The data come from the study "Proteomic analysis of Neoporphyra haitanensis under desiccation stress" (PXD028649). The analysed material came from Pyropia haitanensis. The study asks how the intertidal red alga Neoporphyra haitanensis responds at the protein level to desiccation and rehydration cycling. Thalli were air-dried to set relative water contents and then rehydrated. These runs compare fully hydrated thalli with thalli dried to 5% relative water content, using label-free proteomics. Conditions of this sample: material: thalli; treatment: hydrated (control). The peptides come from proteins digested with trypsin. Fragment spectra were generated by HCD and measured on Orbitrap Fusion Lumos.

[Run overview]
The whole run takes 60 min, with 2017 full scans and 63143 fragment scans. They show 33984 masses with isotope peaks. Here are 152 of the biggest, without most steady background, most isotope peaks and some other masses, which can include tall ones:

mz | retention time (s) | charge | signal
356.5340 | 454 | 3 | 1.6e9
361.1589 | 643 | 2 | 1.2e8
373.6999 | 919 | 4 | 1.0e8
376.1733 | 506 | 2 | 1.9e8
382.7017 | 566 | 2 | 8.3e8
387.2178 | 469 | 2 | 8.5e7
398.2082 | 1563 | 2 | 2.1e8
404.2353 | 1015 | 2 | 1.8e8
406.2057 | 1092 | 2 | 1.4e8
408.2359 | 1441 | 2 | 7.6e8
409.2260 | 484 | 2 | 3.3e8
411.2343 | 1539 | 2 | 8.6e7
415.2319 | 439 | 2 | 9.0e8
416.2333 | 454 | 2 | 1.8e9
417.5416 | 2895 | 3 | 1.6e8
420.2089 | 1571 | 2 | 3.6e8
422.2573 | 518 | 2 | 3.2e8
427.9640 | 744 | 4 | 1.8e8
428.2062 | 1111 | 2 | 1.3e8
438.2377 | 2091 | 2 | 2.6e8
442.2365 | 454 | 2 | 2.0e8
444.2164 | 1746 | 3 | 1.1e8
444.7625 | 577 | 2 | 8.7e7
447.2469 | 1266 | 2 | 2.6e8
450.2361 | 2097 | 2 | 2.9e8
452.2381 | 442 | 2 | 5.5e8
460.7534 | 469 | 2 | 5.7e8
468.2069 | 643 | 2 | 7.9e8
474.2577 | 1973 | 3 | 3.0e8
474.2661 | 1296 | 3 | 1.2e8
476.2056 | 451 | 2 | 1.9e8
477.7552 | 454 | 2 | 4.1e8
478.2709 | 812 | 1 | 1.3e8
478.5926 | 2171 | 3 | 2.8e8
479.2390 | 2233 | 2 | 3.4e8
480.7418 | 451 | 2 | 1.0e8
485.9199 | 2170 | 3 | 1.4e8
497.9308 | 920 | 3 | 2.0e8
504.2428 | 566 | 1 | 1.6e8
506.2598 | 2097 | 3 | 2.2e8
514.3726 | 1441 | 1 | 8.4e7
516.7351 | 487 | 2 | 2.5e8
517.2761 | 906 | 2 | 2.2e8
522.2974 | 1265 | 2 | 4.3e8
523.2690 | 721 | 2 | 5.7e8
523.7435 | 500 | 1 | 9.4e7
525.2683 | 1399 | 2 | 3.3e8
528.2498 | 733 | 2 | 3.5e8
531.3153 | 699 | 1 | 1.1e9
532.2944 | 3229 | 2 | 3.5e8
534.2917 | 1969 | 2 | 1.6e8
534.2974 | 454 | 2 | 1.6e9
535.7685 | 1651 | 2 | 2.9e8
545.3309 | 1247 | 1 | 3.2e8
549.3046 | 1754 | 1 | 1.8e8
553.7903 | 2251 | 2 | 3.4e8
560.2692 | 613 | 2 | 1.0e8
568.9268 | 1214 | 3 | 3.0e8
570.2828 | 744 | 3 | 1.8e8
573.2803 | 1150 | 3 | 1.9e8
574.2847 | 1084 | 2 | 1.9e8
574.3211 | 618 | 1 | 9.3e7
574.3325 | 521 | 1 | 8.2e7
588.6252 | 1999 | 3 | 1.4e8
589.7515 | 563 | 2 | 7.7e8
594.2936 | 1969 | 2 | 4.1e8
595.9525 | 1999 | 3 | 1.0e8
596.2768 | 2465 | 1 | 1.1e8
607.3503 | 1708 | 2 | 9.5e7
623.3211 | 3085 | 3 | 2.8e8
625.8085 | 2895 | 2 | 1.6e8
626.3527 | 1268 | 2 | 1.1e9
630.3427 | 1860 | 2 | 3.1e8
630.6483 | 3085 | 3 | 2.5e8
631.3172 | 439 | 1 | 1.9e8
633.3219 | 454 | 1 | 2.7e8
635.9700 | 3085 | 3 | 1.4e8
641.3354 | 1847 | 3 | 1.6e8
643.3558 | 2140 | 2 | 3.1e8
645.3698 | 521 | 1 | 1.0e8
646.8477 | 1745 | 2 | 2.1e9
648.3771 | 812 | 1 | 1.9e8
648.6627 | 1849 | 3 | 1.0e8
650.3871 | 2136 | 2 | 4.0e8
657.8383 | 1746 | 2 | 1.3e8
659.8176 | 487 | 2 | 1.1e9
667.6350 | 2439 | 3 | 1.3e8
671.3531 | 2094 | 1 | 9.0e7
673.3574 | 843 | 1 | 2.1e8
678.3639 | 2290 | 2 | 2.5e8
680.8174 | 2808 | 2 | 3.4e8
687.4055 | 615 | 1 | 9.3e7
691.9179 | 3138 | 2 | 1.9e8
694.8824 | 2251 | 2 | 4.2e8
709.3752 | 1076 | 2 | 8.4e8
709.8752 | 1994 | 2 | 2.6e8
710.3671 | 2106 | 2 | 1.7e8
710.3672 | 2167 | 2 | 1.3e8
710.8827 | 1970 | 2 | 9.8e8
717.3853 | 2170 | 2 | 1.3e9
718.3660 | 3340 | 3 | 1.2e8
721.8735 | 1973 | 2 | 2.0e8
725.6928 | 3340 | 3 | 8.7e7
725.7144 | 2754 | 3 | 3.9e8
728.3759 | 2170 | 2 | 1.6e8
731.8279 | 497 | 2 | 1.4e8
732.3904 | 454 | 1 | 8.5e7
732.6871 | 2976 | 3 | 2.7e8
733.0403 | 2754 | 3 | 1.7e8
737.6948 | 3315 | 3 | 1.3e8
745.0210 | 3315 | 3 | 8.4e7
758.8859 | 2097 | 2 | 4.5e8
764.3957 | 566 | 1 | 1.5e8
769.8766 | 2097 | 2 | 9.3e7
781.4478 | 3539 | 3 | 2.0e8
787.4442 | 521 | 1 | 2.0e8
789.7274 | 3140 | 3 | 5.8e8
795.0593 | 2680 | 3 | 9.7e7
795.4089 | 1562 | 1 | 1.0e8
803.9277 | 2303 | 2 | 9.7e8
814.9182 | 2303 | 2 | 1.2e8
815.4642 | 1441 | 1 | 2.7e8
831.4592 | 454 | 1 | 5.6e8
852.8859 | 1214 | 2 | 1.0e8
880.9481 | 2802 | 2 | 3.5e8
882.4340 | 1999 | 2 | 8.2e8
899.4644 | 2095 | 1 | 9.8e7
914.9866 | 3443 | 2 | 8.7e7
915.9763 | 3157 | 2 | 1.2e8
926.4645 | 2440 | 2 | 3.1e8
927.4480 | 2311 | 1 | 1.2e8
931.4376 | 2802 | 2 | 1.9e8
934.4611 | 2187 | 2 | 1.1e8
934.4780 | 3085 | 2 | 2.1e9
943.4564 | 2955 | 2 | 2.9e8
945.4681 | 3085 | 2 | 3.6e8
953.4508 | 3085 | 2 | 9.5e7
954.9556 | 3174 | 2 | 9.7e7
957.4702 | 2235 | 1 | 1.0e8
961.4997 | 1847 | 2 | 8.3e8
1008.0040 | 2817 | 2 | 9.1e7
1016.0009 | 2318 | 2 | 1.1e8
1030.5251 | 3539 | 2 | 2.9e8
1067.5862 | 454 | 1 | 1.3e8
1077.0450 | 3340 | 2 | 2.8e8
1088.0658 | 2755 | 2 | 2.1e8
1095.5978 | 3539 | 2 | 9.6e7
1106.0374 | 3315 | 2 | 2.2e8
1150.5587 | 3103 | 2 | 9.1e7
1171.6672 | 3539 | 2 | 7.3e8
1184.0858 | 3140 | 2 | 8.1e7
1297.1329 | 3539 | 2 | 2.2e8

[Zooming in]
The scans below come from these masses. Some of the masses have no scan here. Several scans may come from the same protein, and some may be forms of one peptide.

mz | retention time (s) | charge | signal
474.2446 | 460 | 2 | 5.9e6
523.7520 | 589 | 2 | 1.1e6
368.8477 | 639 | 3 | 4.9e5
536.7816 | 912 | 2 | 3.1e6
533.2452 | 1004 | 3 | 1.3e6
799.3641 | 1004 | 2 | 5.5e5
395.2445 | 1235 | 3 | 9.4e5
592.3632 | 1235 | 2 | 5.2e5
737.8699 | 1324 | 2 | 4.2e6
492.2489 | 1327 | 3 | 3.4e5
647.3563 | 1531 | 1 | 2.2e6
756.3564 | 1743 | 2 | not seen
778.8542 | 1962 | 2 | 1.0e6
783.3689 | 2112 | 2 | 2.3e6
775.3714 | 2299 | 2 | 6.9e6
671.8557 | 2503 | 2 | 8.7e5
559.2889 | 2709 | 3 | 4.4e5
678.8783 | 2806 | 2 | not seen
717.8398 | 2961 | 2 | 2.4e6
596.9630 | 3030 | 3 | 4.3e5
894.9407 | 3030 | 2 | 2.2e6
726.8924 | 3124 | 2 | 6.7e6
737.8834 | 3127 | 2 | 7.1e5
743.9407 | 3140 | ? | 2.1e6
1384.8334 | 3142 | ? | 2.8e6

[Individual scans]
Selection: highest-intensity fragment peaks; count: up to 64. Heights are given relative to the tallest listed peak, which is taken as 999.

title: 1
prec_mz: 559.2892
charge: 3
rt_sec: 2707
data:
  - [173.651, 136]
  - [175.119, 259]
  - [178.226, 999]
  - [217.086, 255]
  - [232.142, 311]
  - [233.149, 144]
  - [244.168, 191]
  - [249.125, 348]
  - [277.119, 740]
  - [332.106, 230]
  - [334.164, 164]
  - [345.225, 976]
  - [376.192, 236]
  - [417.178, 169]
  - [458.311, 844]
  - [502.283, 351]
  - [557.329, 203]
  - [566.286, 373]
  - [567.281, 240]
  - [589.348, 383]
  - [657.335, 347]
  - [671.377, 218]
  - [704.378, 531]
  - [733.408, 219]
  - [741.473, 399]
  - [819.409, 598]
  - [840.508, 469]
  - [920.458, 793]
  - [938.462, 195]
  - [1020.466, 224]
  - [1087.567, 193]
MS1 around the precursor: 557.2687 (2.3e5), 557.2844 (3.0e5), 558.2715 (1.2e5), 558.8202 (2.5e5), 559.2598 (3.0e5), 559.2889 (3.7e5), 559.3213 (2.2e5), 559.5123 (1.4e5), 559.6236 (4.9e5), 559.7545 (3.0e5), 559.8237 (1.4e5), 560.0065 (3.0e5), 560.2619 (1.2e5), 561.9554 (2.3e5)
What it could be:
1. LKNDWVTDDMILGR (confidence 99%)
Protein: Uncharacterized protein (I4F81_000227, A0ACC3BI61, Pyropia yezoensis)
Marked peaks: 345.225 -> y3; 458.311 -> y4; 920.458 -> y8; 819.409 -> y7; 704.378 -> y6; 589.348 -> y5; 657.335 -> b5; 232.142 -> y2; 175.119 -> y1

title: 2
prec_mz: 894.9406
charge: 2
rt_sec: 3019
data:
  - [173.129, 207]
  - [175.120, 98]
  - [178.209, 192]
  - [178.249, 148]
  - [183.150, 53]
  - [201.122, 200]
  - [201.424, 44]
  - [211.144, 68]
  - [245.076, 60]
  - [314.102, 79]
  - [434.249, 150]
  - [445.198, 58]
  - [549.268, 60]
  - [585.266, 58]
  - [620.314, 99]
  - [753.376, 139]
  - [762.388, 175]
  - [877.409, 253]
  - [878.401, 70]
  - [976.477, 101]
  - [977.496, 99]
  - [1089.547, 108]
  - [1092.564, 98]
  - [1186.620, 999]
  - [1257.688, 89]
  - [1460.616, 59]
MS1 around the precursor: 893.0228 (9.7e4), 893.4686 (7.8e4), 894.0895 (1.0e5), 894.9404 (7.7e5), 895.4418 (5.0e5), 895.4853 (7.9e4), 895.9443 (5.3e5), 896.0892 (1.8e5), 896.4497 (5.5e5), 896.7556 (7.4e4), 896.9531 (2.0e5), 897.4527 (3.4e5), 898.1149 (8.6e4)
What it could be:
1. SLEDSAPLVDAAADMGVK (confidence 99%)
Protein: Uncharacterized protein (I4F81_000227, A0ACC3BI61, Pyropia yezoensis)
Marked peaks: 1186.620 -> y12; 877.409 -> y9; 173.129 -> a2; 201.122 -> b2; 762.388 -> y8; 434.249 -> y4; 1089.547 -> y11; 976.477 -> y10; 620.314 -> y6; 211.144 -> internal PL; 245.076 -> internal ED; 549.268 -> y5; 445.198 -> b4; 183.150 -> internal PL-28

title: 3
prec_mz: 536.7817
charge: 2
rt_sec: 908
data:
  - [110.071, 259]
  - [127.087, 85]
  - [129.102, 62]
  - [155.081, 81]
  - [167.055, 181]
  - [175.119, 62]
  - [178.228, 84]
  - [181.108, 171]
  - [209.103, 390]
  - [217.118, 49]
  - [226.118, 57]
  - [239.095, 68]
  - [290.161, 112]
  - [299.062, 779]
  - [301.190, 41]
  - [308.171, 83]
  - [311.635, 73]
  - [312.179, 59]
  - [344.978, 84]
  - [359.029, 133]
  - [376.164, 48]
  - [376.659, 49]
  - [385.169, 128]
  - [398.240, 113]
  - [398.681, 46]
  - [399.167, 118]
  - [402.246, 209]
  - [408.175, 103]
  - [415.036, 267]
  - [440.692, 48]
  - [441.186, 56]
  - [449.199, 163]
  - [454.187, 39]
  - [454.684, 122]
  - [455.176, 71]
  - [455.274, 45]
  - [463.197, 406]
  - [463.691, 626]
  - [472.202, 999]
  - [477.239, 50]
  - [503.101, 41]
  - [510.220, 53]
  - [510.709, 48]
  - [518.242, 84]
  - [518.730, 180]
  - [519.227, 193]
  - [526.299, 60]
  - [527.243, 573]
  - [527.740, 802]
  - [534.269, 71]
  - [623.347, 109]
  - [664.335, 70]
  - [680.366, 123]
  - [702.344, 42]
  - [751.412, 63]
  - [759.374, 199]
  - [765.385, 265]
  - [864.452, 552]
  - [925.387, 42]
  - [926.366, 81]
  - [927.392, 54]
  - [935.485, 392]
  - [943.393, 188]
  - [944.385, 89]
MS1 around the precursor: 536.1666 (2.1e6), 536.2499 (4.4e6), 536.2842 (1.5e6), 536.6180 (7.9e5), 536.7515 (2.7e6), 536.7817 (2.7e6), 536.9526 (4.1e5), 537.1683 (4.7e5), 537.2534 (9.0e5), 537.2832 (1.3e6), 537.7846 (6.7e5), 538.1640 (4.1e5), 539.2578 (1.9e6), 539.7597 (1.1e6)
What it could be:
1. HAVTFDGVAR (confidence 99%)
Protein: Uncharacterized protein (I4F81_000227, A0ACC3BI61, Pyropia yezoensis)
Marked peaks: 864.452 -> y8; 935.485 -> y9; 209.103 -> b2; 765.385 -> y7; 110.071 -> imm(H); 402.246 -> y4; 181.108 -> a2; 290.161 -> b3-18; 308.171 -> b3; 664.335 -> y6; 175.119 -> y1

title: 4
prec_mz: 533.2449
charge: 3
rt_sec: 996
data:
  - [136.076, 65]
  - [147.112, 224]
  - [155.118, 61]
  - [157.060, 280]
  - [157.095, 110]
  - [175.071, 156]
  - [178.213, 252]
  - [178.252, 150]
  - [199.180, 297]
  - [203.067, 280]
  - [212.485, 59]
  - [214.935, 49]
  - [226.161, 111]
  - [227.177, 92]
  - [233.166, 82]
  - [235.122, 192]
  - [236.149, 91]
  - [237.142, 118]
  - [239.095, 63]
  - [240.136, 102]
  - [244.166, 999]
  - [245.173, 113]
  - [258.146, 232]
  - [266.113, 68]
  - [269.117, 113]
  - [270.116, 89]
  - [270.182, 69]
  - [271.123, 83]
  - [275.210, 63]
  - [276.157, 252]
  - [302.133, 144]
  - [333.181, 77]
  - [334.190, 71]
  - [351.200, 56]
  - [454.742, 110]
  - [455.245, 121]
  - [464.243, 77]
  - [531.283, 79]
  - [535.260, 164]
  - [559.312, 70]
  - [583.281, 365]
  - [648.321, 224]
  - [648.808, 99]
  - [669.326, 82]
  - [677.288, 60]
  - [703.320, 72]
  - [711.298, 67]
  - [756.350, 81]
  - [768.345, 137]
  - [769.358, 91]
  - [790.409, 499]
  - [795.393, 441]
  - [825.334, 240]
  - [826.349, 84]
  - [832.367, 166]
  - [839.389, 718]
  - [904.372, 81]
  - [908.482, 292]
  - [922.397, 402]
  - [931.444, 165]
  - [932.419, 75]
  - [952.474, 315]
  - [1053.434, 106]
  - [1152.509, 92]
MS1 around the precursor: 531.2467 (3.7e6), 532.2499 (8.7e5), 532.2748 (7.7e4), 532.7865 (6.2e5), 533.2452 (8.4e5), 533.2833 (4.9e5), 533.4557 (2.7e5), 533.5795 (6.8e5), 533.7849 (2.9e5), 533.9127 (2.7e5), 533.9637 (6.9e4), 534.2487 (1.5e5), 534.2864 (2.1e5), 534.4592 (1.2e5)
What it could be:
1. SDVMPHVEGDATDPK (confidence 99%)
Protein: Uncharacterized protein (I4F81_000227, A0ACC3BI61, Pyropia yezoensis)
Marked peaks: 244.166 -> y2; 583.281 -> y11^2; 203.067 -> b2; 147.112 -> y1; 832.367 -> y8; 931.444 -> y9; 175.071 -> a2; 302.133 -> b3; 648.808 -> y12^2; 531.283 -> y5; 703.320 -> y7; 334.190 -> internal PHV

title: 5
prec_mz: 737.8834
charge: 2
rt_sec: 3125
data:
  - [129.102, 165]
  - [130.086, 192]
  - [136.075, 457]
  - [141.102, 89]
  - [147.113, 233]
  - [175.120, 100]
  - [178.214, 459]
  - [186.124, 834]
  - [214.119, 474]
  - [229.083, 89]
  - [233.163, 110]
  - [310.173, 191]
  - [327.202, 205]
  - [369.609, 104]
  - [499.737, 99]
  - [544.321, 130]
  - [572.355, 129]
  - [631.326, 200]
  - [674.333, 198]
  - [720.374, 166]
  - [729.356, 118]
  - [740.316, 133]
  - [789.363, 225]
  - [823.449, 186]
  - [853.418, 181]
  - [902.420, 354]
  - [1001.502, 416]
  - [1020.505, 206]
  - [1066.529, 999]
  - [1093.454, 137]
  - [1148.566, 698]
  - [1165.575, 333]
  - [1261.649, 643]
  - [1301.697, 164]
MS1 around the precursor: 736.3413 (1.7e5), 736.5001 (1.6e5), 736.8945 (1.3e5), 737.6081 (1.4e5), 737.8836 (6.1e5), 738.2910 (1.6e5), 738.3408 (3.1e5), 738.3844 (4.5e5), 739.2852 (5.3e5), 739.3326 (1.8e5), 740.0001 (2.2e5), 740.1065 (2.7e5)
What it could be:
1. NVLFVIDGADVYK plus a sodium ion in place of a proton (+21.982 Da), site not determined (confidence 90%)
Protein: Uncharacterized protein (I4F81_002425, A0ACC3BPC8, Pyropia yezoensis)
Marked peaks: 1066.529 -> b10; 186.124 -> a2; 1148.566 -> y10; 1261.649 -> y11; 214.119 -> b2; 136.075 -> imm(Y); 1001.502 -> y9; 902.420 -> y8; 1165.575 -> b11; 147.113 -> y1; 327.202 -> b3; 631.326 -> y11^2; 130.086 -> y1-17; 310.173 -> y2; 823.449 -> b7; 129.102 -> y1-18; 729.356 -> precursor-17^2

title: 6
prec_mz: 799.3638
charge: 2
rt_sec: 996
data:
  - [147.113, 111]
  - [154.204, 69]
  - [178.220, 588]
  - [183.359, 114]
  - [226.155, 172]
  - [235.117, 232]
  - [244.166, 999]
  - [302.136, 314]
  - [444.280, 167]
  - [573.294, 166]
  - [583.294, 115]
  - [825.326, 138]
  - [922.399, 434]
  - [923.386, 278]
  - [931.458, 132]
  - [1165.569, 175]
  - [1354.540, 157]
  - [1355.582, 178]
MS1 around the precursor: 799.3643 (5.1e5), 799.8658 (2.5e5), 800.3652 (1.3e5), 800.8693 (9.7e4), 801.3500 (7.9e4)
Same neutral mass as scan 4, in a different charge state and at about the same time. Shared peaks include scan 4's b3, y1 and y2.
What it could be:
1. SDVMPHVEGDATDPK (confidence 90%)
Protein: Uncharacterized protein (I4F81_000227, A0ACC3BI61, Pyropia yezoensis)
Marked peaks: 244.166 -> y2; 302.136 -> b3; 1165.569 -> y11; 226.155 -> y2-18; 1354.540 -> b13; 147.113 -> y1

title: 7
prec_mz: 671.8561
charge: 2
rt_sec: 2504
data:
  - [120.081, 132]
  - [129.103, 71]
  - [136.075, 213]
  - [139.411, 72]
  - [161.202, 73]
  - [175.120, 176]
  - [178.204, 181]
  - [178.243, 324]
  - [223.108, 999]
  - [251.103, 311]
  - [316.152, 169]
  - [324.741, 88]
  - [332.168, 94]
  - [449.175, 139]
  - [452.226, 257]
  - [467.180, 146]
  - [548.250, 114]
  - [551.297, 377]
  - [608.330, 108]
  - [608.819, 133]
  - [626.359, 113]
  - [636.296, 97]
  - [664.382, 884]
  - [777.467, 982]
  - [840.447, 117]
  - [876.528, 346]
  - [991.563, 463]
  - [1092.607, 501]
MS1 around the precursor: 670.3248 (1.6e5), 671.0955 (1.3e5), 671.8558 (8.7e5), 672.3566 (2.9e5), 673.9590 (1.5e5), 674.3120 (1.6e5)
What it could be:
1. SYTDVILVYNR (confidence 99%)
Protein: Uncharacterized protein (I4F81_004513, A0ACC3BWT6, Pyropia yezoensis)
Marked peaks: 223.108 -> a2; 777.467 -> y6; 664.382 -> y5; 1092.607 -> y9; 991.563 -> y8; 551.297 -> y4; 876.528 -> y7; 251.103 -> b2; 452.226 -> y3; 136.075 -> imm(Y); 175.120 -> y1; 316.152 -> internal TDV; 467.180 -> b4; 449.175 -> b4-18

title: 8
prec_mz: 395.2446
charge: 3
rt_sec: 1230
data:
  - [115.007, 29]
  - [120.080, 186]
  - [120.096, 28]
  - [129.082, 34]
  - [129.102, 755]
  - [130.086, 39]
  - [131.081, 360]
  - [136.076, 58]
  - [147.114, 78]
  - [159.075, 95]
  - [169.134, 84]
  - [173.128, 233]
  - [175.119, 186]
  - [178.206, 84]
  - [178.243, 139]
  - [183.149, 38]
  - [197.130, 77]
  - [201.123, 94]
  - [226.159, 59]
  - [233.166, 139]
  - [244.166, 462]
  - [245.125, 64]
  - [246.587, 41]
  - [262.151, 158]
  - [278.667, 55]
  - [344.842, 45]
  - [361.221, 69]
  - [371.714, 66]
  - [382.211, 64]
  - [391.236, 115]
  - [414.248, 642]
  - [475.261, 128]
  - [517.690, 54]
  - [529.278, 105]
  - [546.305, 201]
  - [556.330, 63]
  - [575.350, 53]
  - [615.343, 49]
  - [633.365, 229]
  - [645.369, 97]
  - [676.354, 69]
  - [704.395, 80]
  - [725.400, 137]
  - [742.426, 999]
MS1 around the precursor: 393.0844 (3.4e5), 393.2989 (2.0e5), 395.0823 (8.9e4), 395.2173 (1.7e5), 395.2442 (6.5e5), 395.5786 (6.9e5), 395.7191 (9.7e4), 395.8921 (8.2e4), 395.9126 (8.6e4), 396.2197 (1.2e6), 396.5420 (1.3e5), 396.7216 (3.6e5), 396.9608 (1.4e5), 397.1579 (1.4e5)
What it could be:
1. LSLKPVANVSR (confidence 99%)
Protein: Uncharacterized protein (I4F81_002425, A0ACC3BPC8, Pyropia yezoensis)
Marked peaks: 742.426 -> y7; 173.128 -> a2; 546.305 -> y5; 175.119 -> y1; 262.151 -> y2; 725.400 -> y7-17; 475.261 -> y4; 529.278 -> y5-17; 645.369 -> y6; 201.123 -> b2; 361.221 -> y3; 371.714 -> y7^2; 382.211 -> internal PVAN; 245.125 -> y2-17

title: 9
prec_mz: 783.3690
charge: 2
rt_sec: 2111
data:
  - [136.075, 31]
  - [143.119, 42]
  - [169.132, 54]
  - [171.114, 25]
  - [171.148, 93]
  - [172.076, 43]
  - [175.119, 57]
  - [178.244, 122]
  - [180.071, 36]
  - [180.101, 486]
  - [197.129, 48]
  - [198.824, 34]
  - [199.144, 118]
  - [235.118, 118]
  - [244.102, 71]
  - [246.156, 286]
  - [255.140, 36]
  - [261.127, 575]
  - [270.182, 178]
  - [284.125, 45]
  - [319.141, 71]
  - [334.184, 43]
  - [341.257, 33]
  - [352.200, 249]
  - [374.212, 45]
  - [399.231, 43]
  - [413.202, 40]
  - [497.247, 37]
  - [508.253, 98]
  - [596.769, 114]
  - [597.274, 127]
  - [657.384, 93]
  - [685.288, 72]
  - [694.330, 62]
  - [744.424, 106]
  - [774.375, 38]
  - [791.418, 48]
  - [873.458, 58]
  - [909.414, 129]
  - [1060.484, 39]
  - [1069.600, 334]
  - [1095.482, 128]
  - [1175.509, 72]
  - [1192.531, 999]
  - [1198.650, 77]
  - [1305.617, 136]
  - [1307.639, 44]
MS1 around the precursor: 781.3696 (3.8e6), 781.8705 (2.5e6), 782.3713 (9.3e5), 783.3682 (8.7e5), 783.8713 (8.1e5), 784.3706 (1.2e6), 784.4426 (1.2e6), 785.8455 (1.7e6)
What it could be:
1. LM(+15.99)IPGESQADFDAR (confidence 99%)
Protein: Uncharacterized protein (I4F81_000227, A0ACC3BI61, Pyropia yezoensis)
Marked peaks: 1192.531 -> y11; 261.127 -> b2; 246.156 -> y2; 1305.617 -> y12; 909.414 -> y8; 1095.482 -> y10; 597.274 -> y11^2+i; 596.769 -> y11^2; 508.253 -> y4; 1175.509 -> y11-17; 694.330 -> y6; 175.119 -> y1; 197.129 -> b2-64; 284.125 -> internal PGE; 374.212 -> b3; 774.375 -> precursor-18^2

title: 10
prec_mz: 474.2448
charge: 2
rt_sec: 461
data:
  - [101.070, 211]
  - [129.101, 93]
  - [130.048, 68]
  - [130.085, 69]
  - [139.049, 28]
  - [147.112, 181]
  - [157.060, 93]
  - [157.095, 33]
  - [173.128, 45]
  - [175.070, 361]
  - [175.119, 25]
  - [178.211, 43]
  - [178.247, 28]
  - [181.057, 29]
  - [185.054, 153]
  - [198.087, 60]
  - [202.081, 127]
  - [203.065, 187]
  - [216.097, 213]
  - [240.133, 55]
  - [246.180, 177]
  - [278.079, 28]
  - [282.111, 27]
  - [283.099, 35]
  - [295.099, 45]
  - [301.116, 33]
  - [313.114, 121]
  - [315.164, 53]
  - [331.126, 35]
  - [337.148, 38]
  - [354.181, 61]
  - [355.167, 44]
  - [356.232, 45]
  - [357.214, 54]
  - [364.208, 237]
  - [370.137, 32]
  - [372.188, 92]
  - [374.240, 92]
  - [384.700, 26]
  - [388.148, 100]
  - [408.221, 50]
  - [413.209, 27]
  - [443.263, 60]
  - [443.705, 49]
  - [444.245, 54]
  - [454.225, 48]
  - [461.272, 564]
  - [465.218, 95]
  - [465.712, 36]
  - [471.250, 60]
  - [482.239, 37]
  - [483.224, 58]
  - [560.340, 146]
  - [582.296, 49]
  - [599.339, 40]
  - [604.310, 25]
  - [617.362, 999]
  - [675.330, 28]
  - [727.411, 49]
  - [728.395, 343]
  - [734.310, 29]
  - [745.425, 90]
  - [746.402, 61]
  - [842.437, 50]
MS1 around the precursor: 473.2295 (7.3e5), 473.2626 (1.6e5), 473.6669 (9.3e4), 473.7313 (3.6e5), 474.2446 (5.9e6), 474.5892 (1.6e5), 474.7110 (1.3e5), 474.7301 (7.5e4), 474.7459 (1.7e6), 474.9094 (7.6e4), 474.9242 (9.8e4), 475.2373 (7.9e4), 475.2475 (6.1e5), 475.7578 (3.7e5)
What it could be:
1. DSQGVSQVK (confidence 99%)
Protein: Uncharacterized protein (I4F81_009470, A0ACC3C9J2, Pyropia yezoensis)
Marked peaks: 617.362 -> y6; 461.272 -> y4; 175.070 -> a2; 728.395 -> y7-17; 364.208 -> y7-18^2; 216.097 -> internal SQ; 101.070 -> imm(Q); 203.065 -> b2; 147.112 -> y1; 246.180 -> y2; 185.054 -> b2-18; 560.340 -> y5; 313.114 -> b3-18; 388.148 -> b4; 129.101 -> y1-18; 374.240 -> y3; 372.188 -> internal SQGV; 745.425 -> y7; 130.085 -> y1-17; 443.263 -> y4-18; 198.087 -> internal SQ-18; 444.245 -> y4-17; 357.214 -> y3-17; 315.164 -> internal VSQ; 408.221 -> y8-17^2; 727.411 -> y7-18; 356.232 -> y3-18; 331.126 -> b3; 157.095 -> internal GV; 370.137 -> b4-18

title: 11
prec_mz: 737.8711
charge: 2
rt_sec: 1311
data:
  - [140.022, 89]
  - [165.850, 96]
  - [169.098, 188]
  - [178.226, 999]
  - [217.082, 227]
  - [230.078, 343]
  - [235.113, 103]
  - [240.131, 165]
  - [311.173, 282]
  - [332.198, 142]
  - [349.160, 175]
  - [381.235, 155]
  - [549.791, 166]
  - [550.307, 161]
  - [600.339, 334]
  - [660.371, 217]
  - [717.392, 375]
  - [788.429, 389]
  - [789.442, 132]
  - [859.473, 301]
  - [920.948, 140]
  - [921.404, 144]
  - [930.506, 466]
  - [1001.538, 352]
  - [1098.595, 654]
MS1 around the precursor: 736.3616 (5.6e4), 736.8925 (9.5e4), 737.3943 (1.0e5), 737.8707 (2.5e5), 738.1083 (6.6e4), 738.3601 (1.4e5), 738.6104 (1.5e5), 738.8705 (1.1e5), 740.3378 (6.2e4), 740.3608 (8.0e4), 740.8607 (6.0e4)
What it could be:
1. GGDFPAAAAGTAGVANK (confidence 99%)
Protein: Uncharacterized protein (I4F81_002425, A0ACC3BPC8, Pyropia yezoensis)
Marked peaks: 1098.595 -> y13; 930.506 -> y11; 788.429 -> y9; 717.392 -> y8; 1001.538 -> y12; 230.078 -> b3; 859.473 -> y10; 311.173 -> internal PAAA; 660.371 -> y7; 169.098 -> internal PA; 332.198 -> y3

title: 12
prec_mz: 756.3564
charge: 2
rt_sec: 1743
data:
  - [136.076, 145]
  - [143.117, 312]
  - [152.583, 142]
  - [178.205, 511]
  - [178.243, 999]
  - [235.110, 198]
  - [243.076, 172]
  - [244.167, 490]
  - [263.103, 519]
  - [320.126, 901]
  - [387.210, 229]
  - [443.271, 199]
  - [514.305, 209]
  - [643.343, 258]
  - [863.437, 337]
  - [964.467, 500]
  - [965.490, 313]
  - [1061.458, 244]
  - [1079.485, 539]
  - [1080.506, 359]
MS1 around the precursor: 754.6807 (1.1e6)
What it could be:
1. FDGLDTGYEAGAAPK (confidence 99%)
Protein: Uncharacterized protein (I4F81_005392, A0ACC3BY80, Pyropia yezoensis)
Marked peaks: 320.126 -> b3; 1079.485 -> y11; 263.103 -> b2; 964.467 -> y10; 244.167 -> y2; 863.437 -> y9; 643.343 -> y7; 514.305 -> y6; 235.110 -> a2; 136.076 -> imm(Y)

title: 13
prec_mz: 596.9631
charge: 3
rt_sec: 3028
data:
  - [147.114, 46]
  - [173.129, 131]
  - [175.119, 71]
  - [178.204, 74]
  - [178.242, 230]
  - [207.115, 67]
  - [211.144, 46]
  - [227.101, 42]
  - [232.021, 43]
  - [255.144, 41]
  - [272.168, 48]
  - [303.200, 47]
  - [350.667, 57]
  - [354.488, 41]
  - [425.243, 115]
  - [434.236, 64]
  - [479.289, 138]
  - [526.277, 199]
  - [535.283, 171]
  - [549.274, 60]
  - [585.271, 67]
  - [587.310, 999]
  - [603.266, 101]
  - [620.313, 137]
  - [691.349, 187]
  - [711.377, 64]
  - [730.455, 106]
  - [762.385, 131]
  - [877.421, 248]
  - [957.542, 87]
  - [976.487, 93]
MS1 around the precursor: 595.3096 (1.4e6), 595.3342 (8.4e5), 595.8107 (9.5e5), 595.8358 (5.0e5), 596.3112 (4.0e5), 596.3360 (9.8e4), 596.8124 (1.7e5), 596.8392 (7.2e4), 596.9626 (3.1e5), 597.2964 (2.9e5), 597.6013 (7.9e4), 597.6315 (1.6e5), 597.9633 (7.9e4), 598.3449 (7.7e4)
Same neutral mass as scan 2, at another charge and at about the same time. Shared peaks include that scan's y5, y6, y8, y9 and y10.
What it could be:
1. SLEDSAPLVDAAADMGVK (confidence 99%)
Protein: Uncharacterized protein (I4F81_000227, A0ACC3BI61, Pyropia yezoensis)
Marked peaks: 877.421 -> y9; 691.349 -> y7; 620.313 -> y6; 762.385 -> y8; 173.129 -> a2; 425.243 -> internal PLVD; 603.266 -> b6; 976.487 -> y10; 549.274 -> y5; 303.200 -> y3; 147.114 -> y1

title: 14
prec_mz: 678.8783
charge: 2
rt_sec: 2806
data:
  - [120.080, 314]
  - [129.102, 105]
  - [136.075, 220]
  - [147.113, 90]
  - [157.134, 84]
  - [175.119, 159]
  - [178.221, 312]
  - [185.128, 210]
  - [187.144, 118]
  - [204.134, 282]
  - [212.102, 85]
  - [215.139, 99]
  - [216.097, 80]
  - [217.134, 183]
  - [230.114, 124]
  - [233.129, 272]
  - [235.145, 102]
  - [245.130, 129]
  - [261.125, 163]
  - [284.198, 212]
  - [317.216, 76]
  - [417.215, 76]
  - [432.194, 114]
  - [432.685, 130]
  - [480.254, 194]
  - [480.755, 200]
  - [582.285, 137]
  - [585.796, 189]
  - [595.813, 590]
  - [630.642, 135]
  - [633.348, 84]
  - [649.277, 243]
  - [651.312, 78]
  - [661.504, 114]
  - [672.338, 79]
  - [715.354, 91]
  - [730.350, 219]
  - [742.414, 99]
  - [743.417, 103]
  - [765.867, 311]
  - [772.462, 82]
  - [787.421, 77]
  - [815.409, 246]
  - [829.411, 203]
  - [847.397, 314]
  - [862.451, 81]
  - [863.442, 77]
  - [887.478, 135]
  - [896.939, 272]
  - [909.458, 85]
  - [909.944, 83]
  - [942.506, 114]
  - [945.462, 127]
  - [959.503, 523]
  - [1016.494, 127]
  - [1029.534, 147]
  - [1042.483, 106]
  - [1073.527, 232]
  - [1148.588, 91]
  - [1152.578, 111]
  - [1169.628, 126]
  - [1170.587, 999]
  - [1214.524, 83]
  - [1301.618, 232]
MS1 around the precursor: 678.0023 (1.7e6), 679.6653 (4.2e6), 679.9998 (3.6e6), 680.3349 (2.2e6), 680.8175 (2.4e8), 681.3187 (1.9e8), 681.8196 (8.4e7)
What it could be:
1. TLLSLVTANPDGR (confidence 80%)
Protein: Uncharacterized protein (I4F81_003608, A0ACC3BTI5, Pyropia yezoensis), if the peptide is right
Marked peaks: 730.350 -> y7; 829.411 -> y8; 175.119 -> y1; 1029.534 -> y10; 187.144 -> a2; 942.506 -> y9; 215.139 -> b2

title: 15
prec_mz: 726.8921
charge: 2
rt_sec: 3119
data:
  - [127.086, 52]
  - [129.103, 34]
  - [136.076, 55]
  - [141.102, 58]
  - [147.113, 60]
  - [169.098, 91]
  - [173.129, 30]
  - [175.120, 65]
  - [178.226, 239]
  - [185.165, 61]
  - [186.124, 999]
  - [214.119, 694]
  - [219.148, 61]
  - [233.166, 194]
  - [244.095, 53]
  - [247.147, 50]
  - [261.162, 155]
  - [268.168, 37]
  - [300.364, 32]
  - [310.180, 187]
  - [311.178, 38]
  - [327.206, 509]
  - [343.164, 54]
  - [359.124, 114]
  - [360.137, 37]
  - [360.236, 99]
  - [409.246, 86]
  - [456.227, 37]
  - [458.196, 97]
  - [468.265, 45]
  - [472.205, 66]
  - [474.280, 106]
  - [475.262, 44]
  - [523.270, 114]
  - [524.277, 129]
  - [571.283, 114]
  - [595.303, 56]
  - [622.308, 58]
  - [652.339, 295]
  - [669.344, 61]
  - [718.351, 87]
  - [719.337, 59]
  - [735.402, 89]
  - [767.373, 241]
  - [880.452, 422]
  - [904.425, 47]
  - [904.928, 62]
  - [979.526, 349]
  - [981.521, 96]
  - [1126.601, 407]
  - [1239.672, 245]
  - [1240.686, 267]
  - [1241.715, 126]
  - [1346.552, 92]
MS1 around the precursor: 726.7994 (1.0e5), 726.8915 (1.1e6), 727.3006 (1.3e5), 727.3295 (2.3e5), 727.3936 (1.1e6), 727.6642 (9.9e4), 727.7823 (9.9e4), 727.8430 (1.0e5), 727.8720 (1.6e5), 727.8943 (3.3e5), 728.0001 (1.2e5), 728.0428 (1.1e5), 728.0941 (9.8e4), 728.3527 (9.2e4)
Compared with scan 5, this peptide measures about 21.98 Da lighter. The peaks in common include scan 5's b2, b3, y1 and y2. Shifted by that mass: scan 5's y8 to 880.452, y9 to 979.526, y10 to 1126.601, y11 to 1239.672.
What it could be:
1. NVLFVIDGADVYK (confidence 99%)
Protein: Uncharacterized protein (I4F81_002425, A0ACC3BPC8, Pyropia yezoensis)
Marked peaks: 186.124 -> a2; 214.119 -> b2; 327.206 -> b3; 880.452 -> y8; 1126.601 -> y10; 979.526 -> y9; 652.339 -> y6; 1240.686 -> y11+i; 1239.672 -> y11; 767.373 -> y7; 233.166 -> internal LF-28; 310.180 -> y2; 261.162 -> internal LF; 524.277 -> y4; 359.124 -> internal DGAD; 474.280 -> b4; 409.246 -> y3; 147.113 -> y1; 595.303 -> y5; 136.076 -> imm(Y); 343.164 -> internal GADV; 244.095 -> internal DGA; 247.147 -> internal FV; 475.262 -> internal FVID; 129.103 -> y1-18

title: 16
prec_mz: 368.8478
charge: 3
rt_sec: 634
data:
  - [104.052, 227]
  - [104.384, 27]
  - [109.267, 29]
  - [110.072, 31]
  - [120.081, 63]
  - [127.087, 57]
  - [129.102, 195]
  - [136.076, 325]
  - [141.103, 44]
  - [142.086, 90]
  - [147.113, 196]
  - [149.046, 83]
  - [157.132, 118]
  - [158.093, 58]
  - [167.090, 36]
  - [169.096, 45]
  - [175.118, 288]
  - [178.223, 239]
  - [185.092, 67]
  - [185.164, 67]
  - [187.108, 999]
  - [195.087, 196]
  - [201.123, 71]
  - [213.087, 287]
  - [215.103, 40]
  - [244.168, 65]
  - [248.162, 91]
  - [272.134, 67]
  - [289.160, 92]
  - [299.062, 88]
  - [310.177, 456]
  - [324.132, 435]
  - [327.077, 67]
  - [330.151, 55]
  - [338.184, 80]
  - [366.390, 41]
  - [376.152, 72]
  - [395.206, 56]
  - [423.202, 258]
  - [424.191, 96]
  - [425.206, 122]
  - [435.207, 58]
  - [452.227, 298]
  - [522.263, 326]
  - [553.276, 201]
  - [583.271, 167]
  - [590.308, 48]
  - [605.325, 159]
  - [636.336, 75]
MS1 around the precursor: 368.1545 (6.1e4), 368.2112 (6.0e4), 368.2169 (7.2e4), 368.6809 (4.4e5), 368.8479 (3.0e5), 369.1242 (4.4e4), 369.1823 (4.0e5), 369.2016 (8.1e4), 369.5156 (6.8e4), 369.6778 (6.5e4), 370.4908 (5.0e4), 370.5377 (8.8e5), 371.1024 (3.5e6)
What it could be:
1. GHEVVMYNR (confidence 99%)
Protein: Uncharacterized protein (I4F81_000227, A0ACC3BI61, Pyropia yezoensis)
Marked peaks: 324.132 -> b3; 522.263 -> b5; 136.076 -> imm(Y); 452.227 -> y3; 175.118 -> y1; 423.202 -> b4; 104.052 -> imm(M); 195.087 -> b2; 583.271 -> y4; 289.160 -> y2; 272.134 -> y2-17; 158.093 -> y1-17; 435.207 -> y3-17; 395.206 -> a4; 167.090 -> a2; 110.072 -> imm(H)

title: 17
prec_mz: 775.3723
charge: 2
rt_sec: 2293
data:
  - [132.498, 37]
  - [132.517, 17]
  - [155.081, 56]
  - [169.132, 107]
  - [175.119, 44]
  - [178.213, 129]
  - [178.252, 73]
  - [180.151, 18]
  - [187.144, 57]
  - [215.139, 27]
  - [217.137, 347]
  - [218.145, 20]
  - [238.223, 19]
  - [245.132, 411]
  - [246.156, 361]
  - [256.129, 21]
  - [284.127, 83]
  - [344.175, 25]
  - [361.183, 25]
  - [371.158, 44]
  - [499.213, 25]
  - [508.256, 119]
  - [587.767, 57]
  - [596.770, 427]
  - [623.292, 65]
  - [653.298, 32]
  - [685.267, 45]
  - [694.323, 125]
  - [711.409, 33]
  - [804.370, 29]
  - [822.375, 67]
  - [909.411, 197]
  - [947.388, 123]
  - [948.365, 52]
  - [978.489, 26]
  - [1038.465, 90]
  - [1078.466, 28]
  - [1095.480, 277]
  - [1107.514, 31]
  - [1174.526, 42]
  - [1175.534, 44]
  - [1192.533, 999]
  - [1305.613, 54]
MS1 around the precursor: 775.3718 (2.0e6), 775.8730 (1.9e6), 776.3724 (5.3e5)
Compared with scan 9, the neutral mass is about 15.99 Da lighter. The peaks in common include that scan's y2, y4, y6, y8, y10, y11, y11^2 and y12. Shifted by that mass: scan 9's b2 to 245.132.
What it could be:
1. LMIPGESQADFDAR (confidence 99%)
Protein: Uncharacterized protein (I4F81_000227, A0ACC3BI61, Pyropia yezoensis)
Marked peaks: 1192.533 -> y11; 596.770 -> y11^2; 245.132 -> b2; 246.156 -> y2; 217.137 -> a2; 1095.480 -> y10; 909.411 -> y8; 694.323 -> y6; 508.256 -> y4; 1038.465 -> y9; 284.127 -> internal PGE; 822.375 -> y7; 587.767 -> y11-18^2; 155.081 -> internal PG; 1305.613 -> y12; 175.119 -> y1; 371.158 -> internal PGES; 1175.534 -> y11-18+i; 1174.526 -> y11-18; 653.298 -> y12^2; 804.370 -> y7-18; 361.183 -> y3; 499.213 -> internal PGESQ

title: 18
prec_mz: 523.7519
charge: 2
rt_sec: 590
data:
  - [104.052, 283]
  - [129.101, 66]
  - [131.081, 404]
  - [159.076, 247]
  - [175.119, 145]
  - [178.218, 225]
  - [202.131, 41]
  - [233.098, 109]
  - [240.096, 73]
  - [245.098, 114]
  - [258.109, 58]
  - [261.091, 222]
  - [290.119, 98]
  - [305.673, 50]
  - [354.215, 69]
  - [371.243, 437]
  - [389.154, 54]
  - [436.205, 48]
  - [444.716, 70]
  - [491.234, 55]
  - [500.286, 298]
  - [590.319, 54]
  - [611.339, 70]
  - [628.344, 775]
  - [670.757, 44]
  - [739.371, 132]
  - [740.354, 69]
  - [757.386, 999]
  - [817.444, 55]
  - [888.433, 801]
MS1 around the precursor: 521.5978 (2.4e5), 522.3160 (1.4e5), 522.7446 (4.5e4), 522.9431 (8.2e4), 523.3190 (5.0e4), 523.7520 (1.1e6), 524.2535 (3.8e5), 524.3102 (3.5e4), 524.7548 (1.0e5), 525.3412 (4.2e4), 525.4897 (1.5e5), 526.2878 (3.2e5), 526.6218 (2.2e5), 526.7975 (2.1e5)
What it could be:
1. SAMEQEPVR (confidence 99%)
Protein: Uncharacterized protein (I4F81_004513, A0ACC3BWT6, Pyropia yezoensis)
Marked peaks: 757.386 -> y6; 888.433 -> y7; 628.344 -> y5; 371.243 -> y3; 131.081 -> a2; 500.286 -> y4; 104.052 -> imm(M); 159.076 -> b2; 261.091 -> internal ME; 175.119 -> y1; 739.371 -> y6-18; 233.098 -> internal ME-28; 290.119 -> b3; 240.096 -> internal EQ-18; 444.716 -> y7^2; 354.215 -> y3-17; 740.354 -> y6-17; 258.109 -> internal EQ; 305.673 -> y5-18^2; 436.205 -> y7-17^2

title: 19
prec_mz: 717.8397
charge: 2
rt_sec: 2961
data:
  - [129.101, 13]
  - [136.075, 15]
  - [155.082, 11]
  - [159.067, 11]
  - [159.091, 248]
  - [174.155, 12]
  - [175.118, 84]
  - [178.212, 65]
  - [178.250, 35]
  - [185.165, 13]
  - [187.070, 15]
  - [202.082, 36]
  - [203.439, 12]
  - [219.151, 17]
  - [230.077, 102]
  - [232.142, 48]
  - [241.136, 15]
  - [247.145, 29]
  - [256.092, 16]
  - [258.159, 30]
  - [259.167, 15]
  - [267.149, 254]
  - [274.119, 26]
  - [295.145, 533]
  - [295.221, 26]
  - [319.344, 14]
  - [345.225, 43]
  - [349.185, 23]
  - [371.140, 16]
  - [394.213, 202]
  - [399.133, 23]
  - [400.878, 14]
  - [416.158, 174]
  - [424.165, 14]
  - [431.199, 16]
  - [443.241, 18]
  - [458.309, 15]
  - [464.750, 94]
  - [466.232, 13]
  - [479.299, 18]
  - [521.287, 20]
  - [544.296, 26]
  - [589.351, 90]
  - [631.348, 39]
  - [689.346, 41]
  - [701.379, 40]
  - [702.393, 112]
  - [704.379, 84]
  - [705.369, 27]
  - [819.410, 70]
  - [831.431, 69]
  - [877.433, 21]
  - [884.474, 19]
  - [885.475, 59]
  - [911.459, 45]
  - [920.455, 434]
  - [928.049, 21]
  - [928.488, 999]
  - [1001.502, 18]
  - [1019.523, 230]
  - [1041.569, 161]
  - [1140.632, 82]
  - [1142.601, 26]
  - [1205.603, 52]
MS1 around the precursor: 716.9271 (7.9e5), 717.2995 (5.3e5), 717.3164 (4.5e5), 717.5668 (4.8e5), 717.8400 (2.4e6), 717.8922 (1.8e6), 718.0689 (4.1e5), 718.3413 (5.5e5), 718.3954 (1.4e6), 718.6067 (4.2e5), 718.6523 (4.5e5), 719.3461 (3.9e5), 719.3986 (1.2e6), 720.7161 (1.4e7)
Relative to scan 1, this peptide measures about 241.18 Da lighter. Shared peaks include that scan's y1, y2, y3, y4, y5, y6, y7 and y8. Shifted by that mass: scan 1's b5 to 416.158 (b3 here).
What it could be:
1. NDWVTDDMILGR (confidence 99%)
Protein: Uncharacterized protein (I4F81_000227, A0ACC3BI61, Pyropia yezoensis)
Marked peaks: 920.455 -> y8; 159.091 -> imm(W); 1019.523 -> y9; 416.158 -> b3; 230.077 -> b2; 589.351 -> y5; 175.118 -> y1; 704.379 -> y6; 819.410 -> y7; 1205.603 -> y10; 232.142 -> y2; 345.225 -> y3; 202.082 -> a2; 399.133 -> b3-17; 1001.502 -> y9-18; 458.309 -> y4
Further peaks fit a co-eluting peptide: FFVLPEATNQLR, charge 2, m/z 717.89; its peaks: 295.145 -> b2; 394.213 -> b3; 702.393 -> y6; 831.431 -> y7; 928.488 -> y8; 1041.569 -> y9

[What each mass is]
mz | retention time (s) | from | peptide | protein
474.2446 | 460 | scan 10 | DSQGVSQVK | Uncharacterized protein (A0ACC3C9J2)
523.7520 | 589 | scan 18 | SAMEQEPVR | Uncharacterized protein (A0ACC3BWT6)
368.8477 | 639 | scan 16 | GHEVVMYNR | Uncharacterized protein (A0ACC3BI61)
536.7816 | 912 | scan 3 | HAVTFDGVAR | Uncharacterized protein (A0ACC3BI61)
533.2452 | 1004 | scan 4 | SDVMPHVEGDATDPK | Uncharacterized protein (A0ACC3BI61)
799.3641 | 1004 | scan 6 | SDVMPHVEGDATDPK | Uncharacterized protein (A0ACC3BI61)
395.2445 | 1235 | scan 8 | LSLKPVANVSR | Uncharacterized protein (A0ACC3BPC8)
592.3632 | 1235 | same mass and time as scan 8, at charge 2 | LSLKPVANVSR | Uncharacterized protein (A0ACC3BPC8)
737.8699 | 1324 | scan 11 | GGDFPAAAAGTAGVANK | Uncharacterized protein (A0ACC3BPC8)
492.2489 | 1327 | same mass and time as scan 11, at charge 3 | GGDFPAAAAGTAGVANK | Uncharacterized protein (A0ACC3BPC8)
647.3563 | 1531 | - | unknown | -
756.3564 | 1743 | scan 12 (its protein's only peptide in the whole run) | FDGLDTGYEAGAAPK | Uncharacterized protein (A0ACC3BY80) (rests on one peptide)
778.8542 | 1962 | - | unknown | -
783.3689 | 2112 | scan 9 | LM(+15.99)IPGESQADFDAR | Uncharacterized protein (A0ACC3BI61)
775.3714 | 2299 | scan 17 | LMIPGESQADFDAR | Uncharacterized protein (A0ACC3BI61)
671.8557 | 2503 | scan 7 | SYTDVILVYNR | Uncharacterized protein (A0ACC3BWT6)
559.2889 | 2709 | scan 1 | LKNDWVTDDMILGR | Uncharacterized protein (A0ACC3BI61)
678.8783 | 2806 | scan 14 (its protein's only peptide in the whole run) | TLLSLVTANPDGR (uncertain) | Uncharacterized protein (A0ACC3BTI5), if the peptide is right (rests on one peptide)
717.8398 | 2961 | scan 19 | NDWVTDDMILGR | Uncharacterized protein (A0ACC3BI61)
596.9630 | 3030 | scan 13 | SLEDSAPLVDAAADMGVK | Uncharacterized protein (A0ACC3BI61)
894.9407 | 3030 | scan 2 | SLEDSAPLVDAAADMGVK | Uncharacterized protein (A0ACC3BI61)
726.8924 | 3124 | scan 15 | NVLFVIDGADVYK | Uncharacterized protein (A0ACC3BPC8)
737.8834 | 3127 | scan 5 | NVLFVIDGADVYK with a sodium ion in place of a proton (+21.982 Da) (unlocalised) | Uncharacterized protein (A0ACC3BPC8)
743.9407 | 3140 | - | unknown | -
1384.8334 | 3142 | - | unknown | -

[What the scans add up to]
- Scans 1, 2, 3, 4, 6, 9, 13, 16, 17 and 19: 7 peptides of Uncharacterized protein (I4F81_000227, A0ACC3BI61, Pyropia yezoensis). These scans cover residues 370-378, 388-401, 437-454, 468-482, 575-584 and 662-675 of its 675 residues.
- Scans 5, 8, 11 and 15: 3 peptides of Uncharacterized protein (I4F81_002425, A0ACC3BPC8, Pyropia yezoensis). These scans cover residues 65-75, 83-95 and 153-169 of its 234 residues.
- Scans 7 and 18: 2 peptides of Uncharacterized protein (I4F81_004513, A0ACC3BWT6, Pyropia yezoensis). These scans cover residues 338-348 and 351-359 of its 462 residues.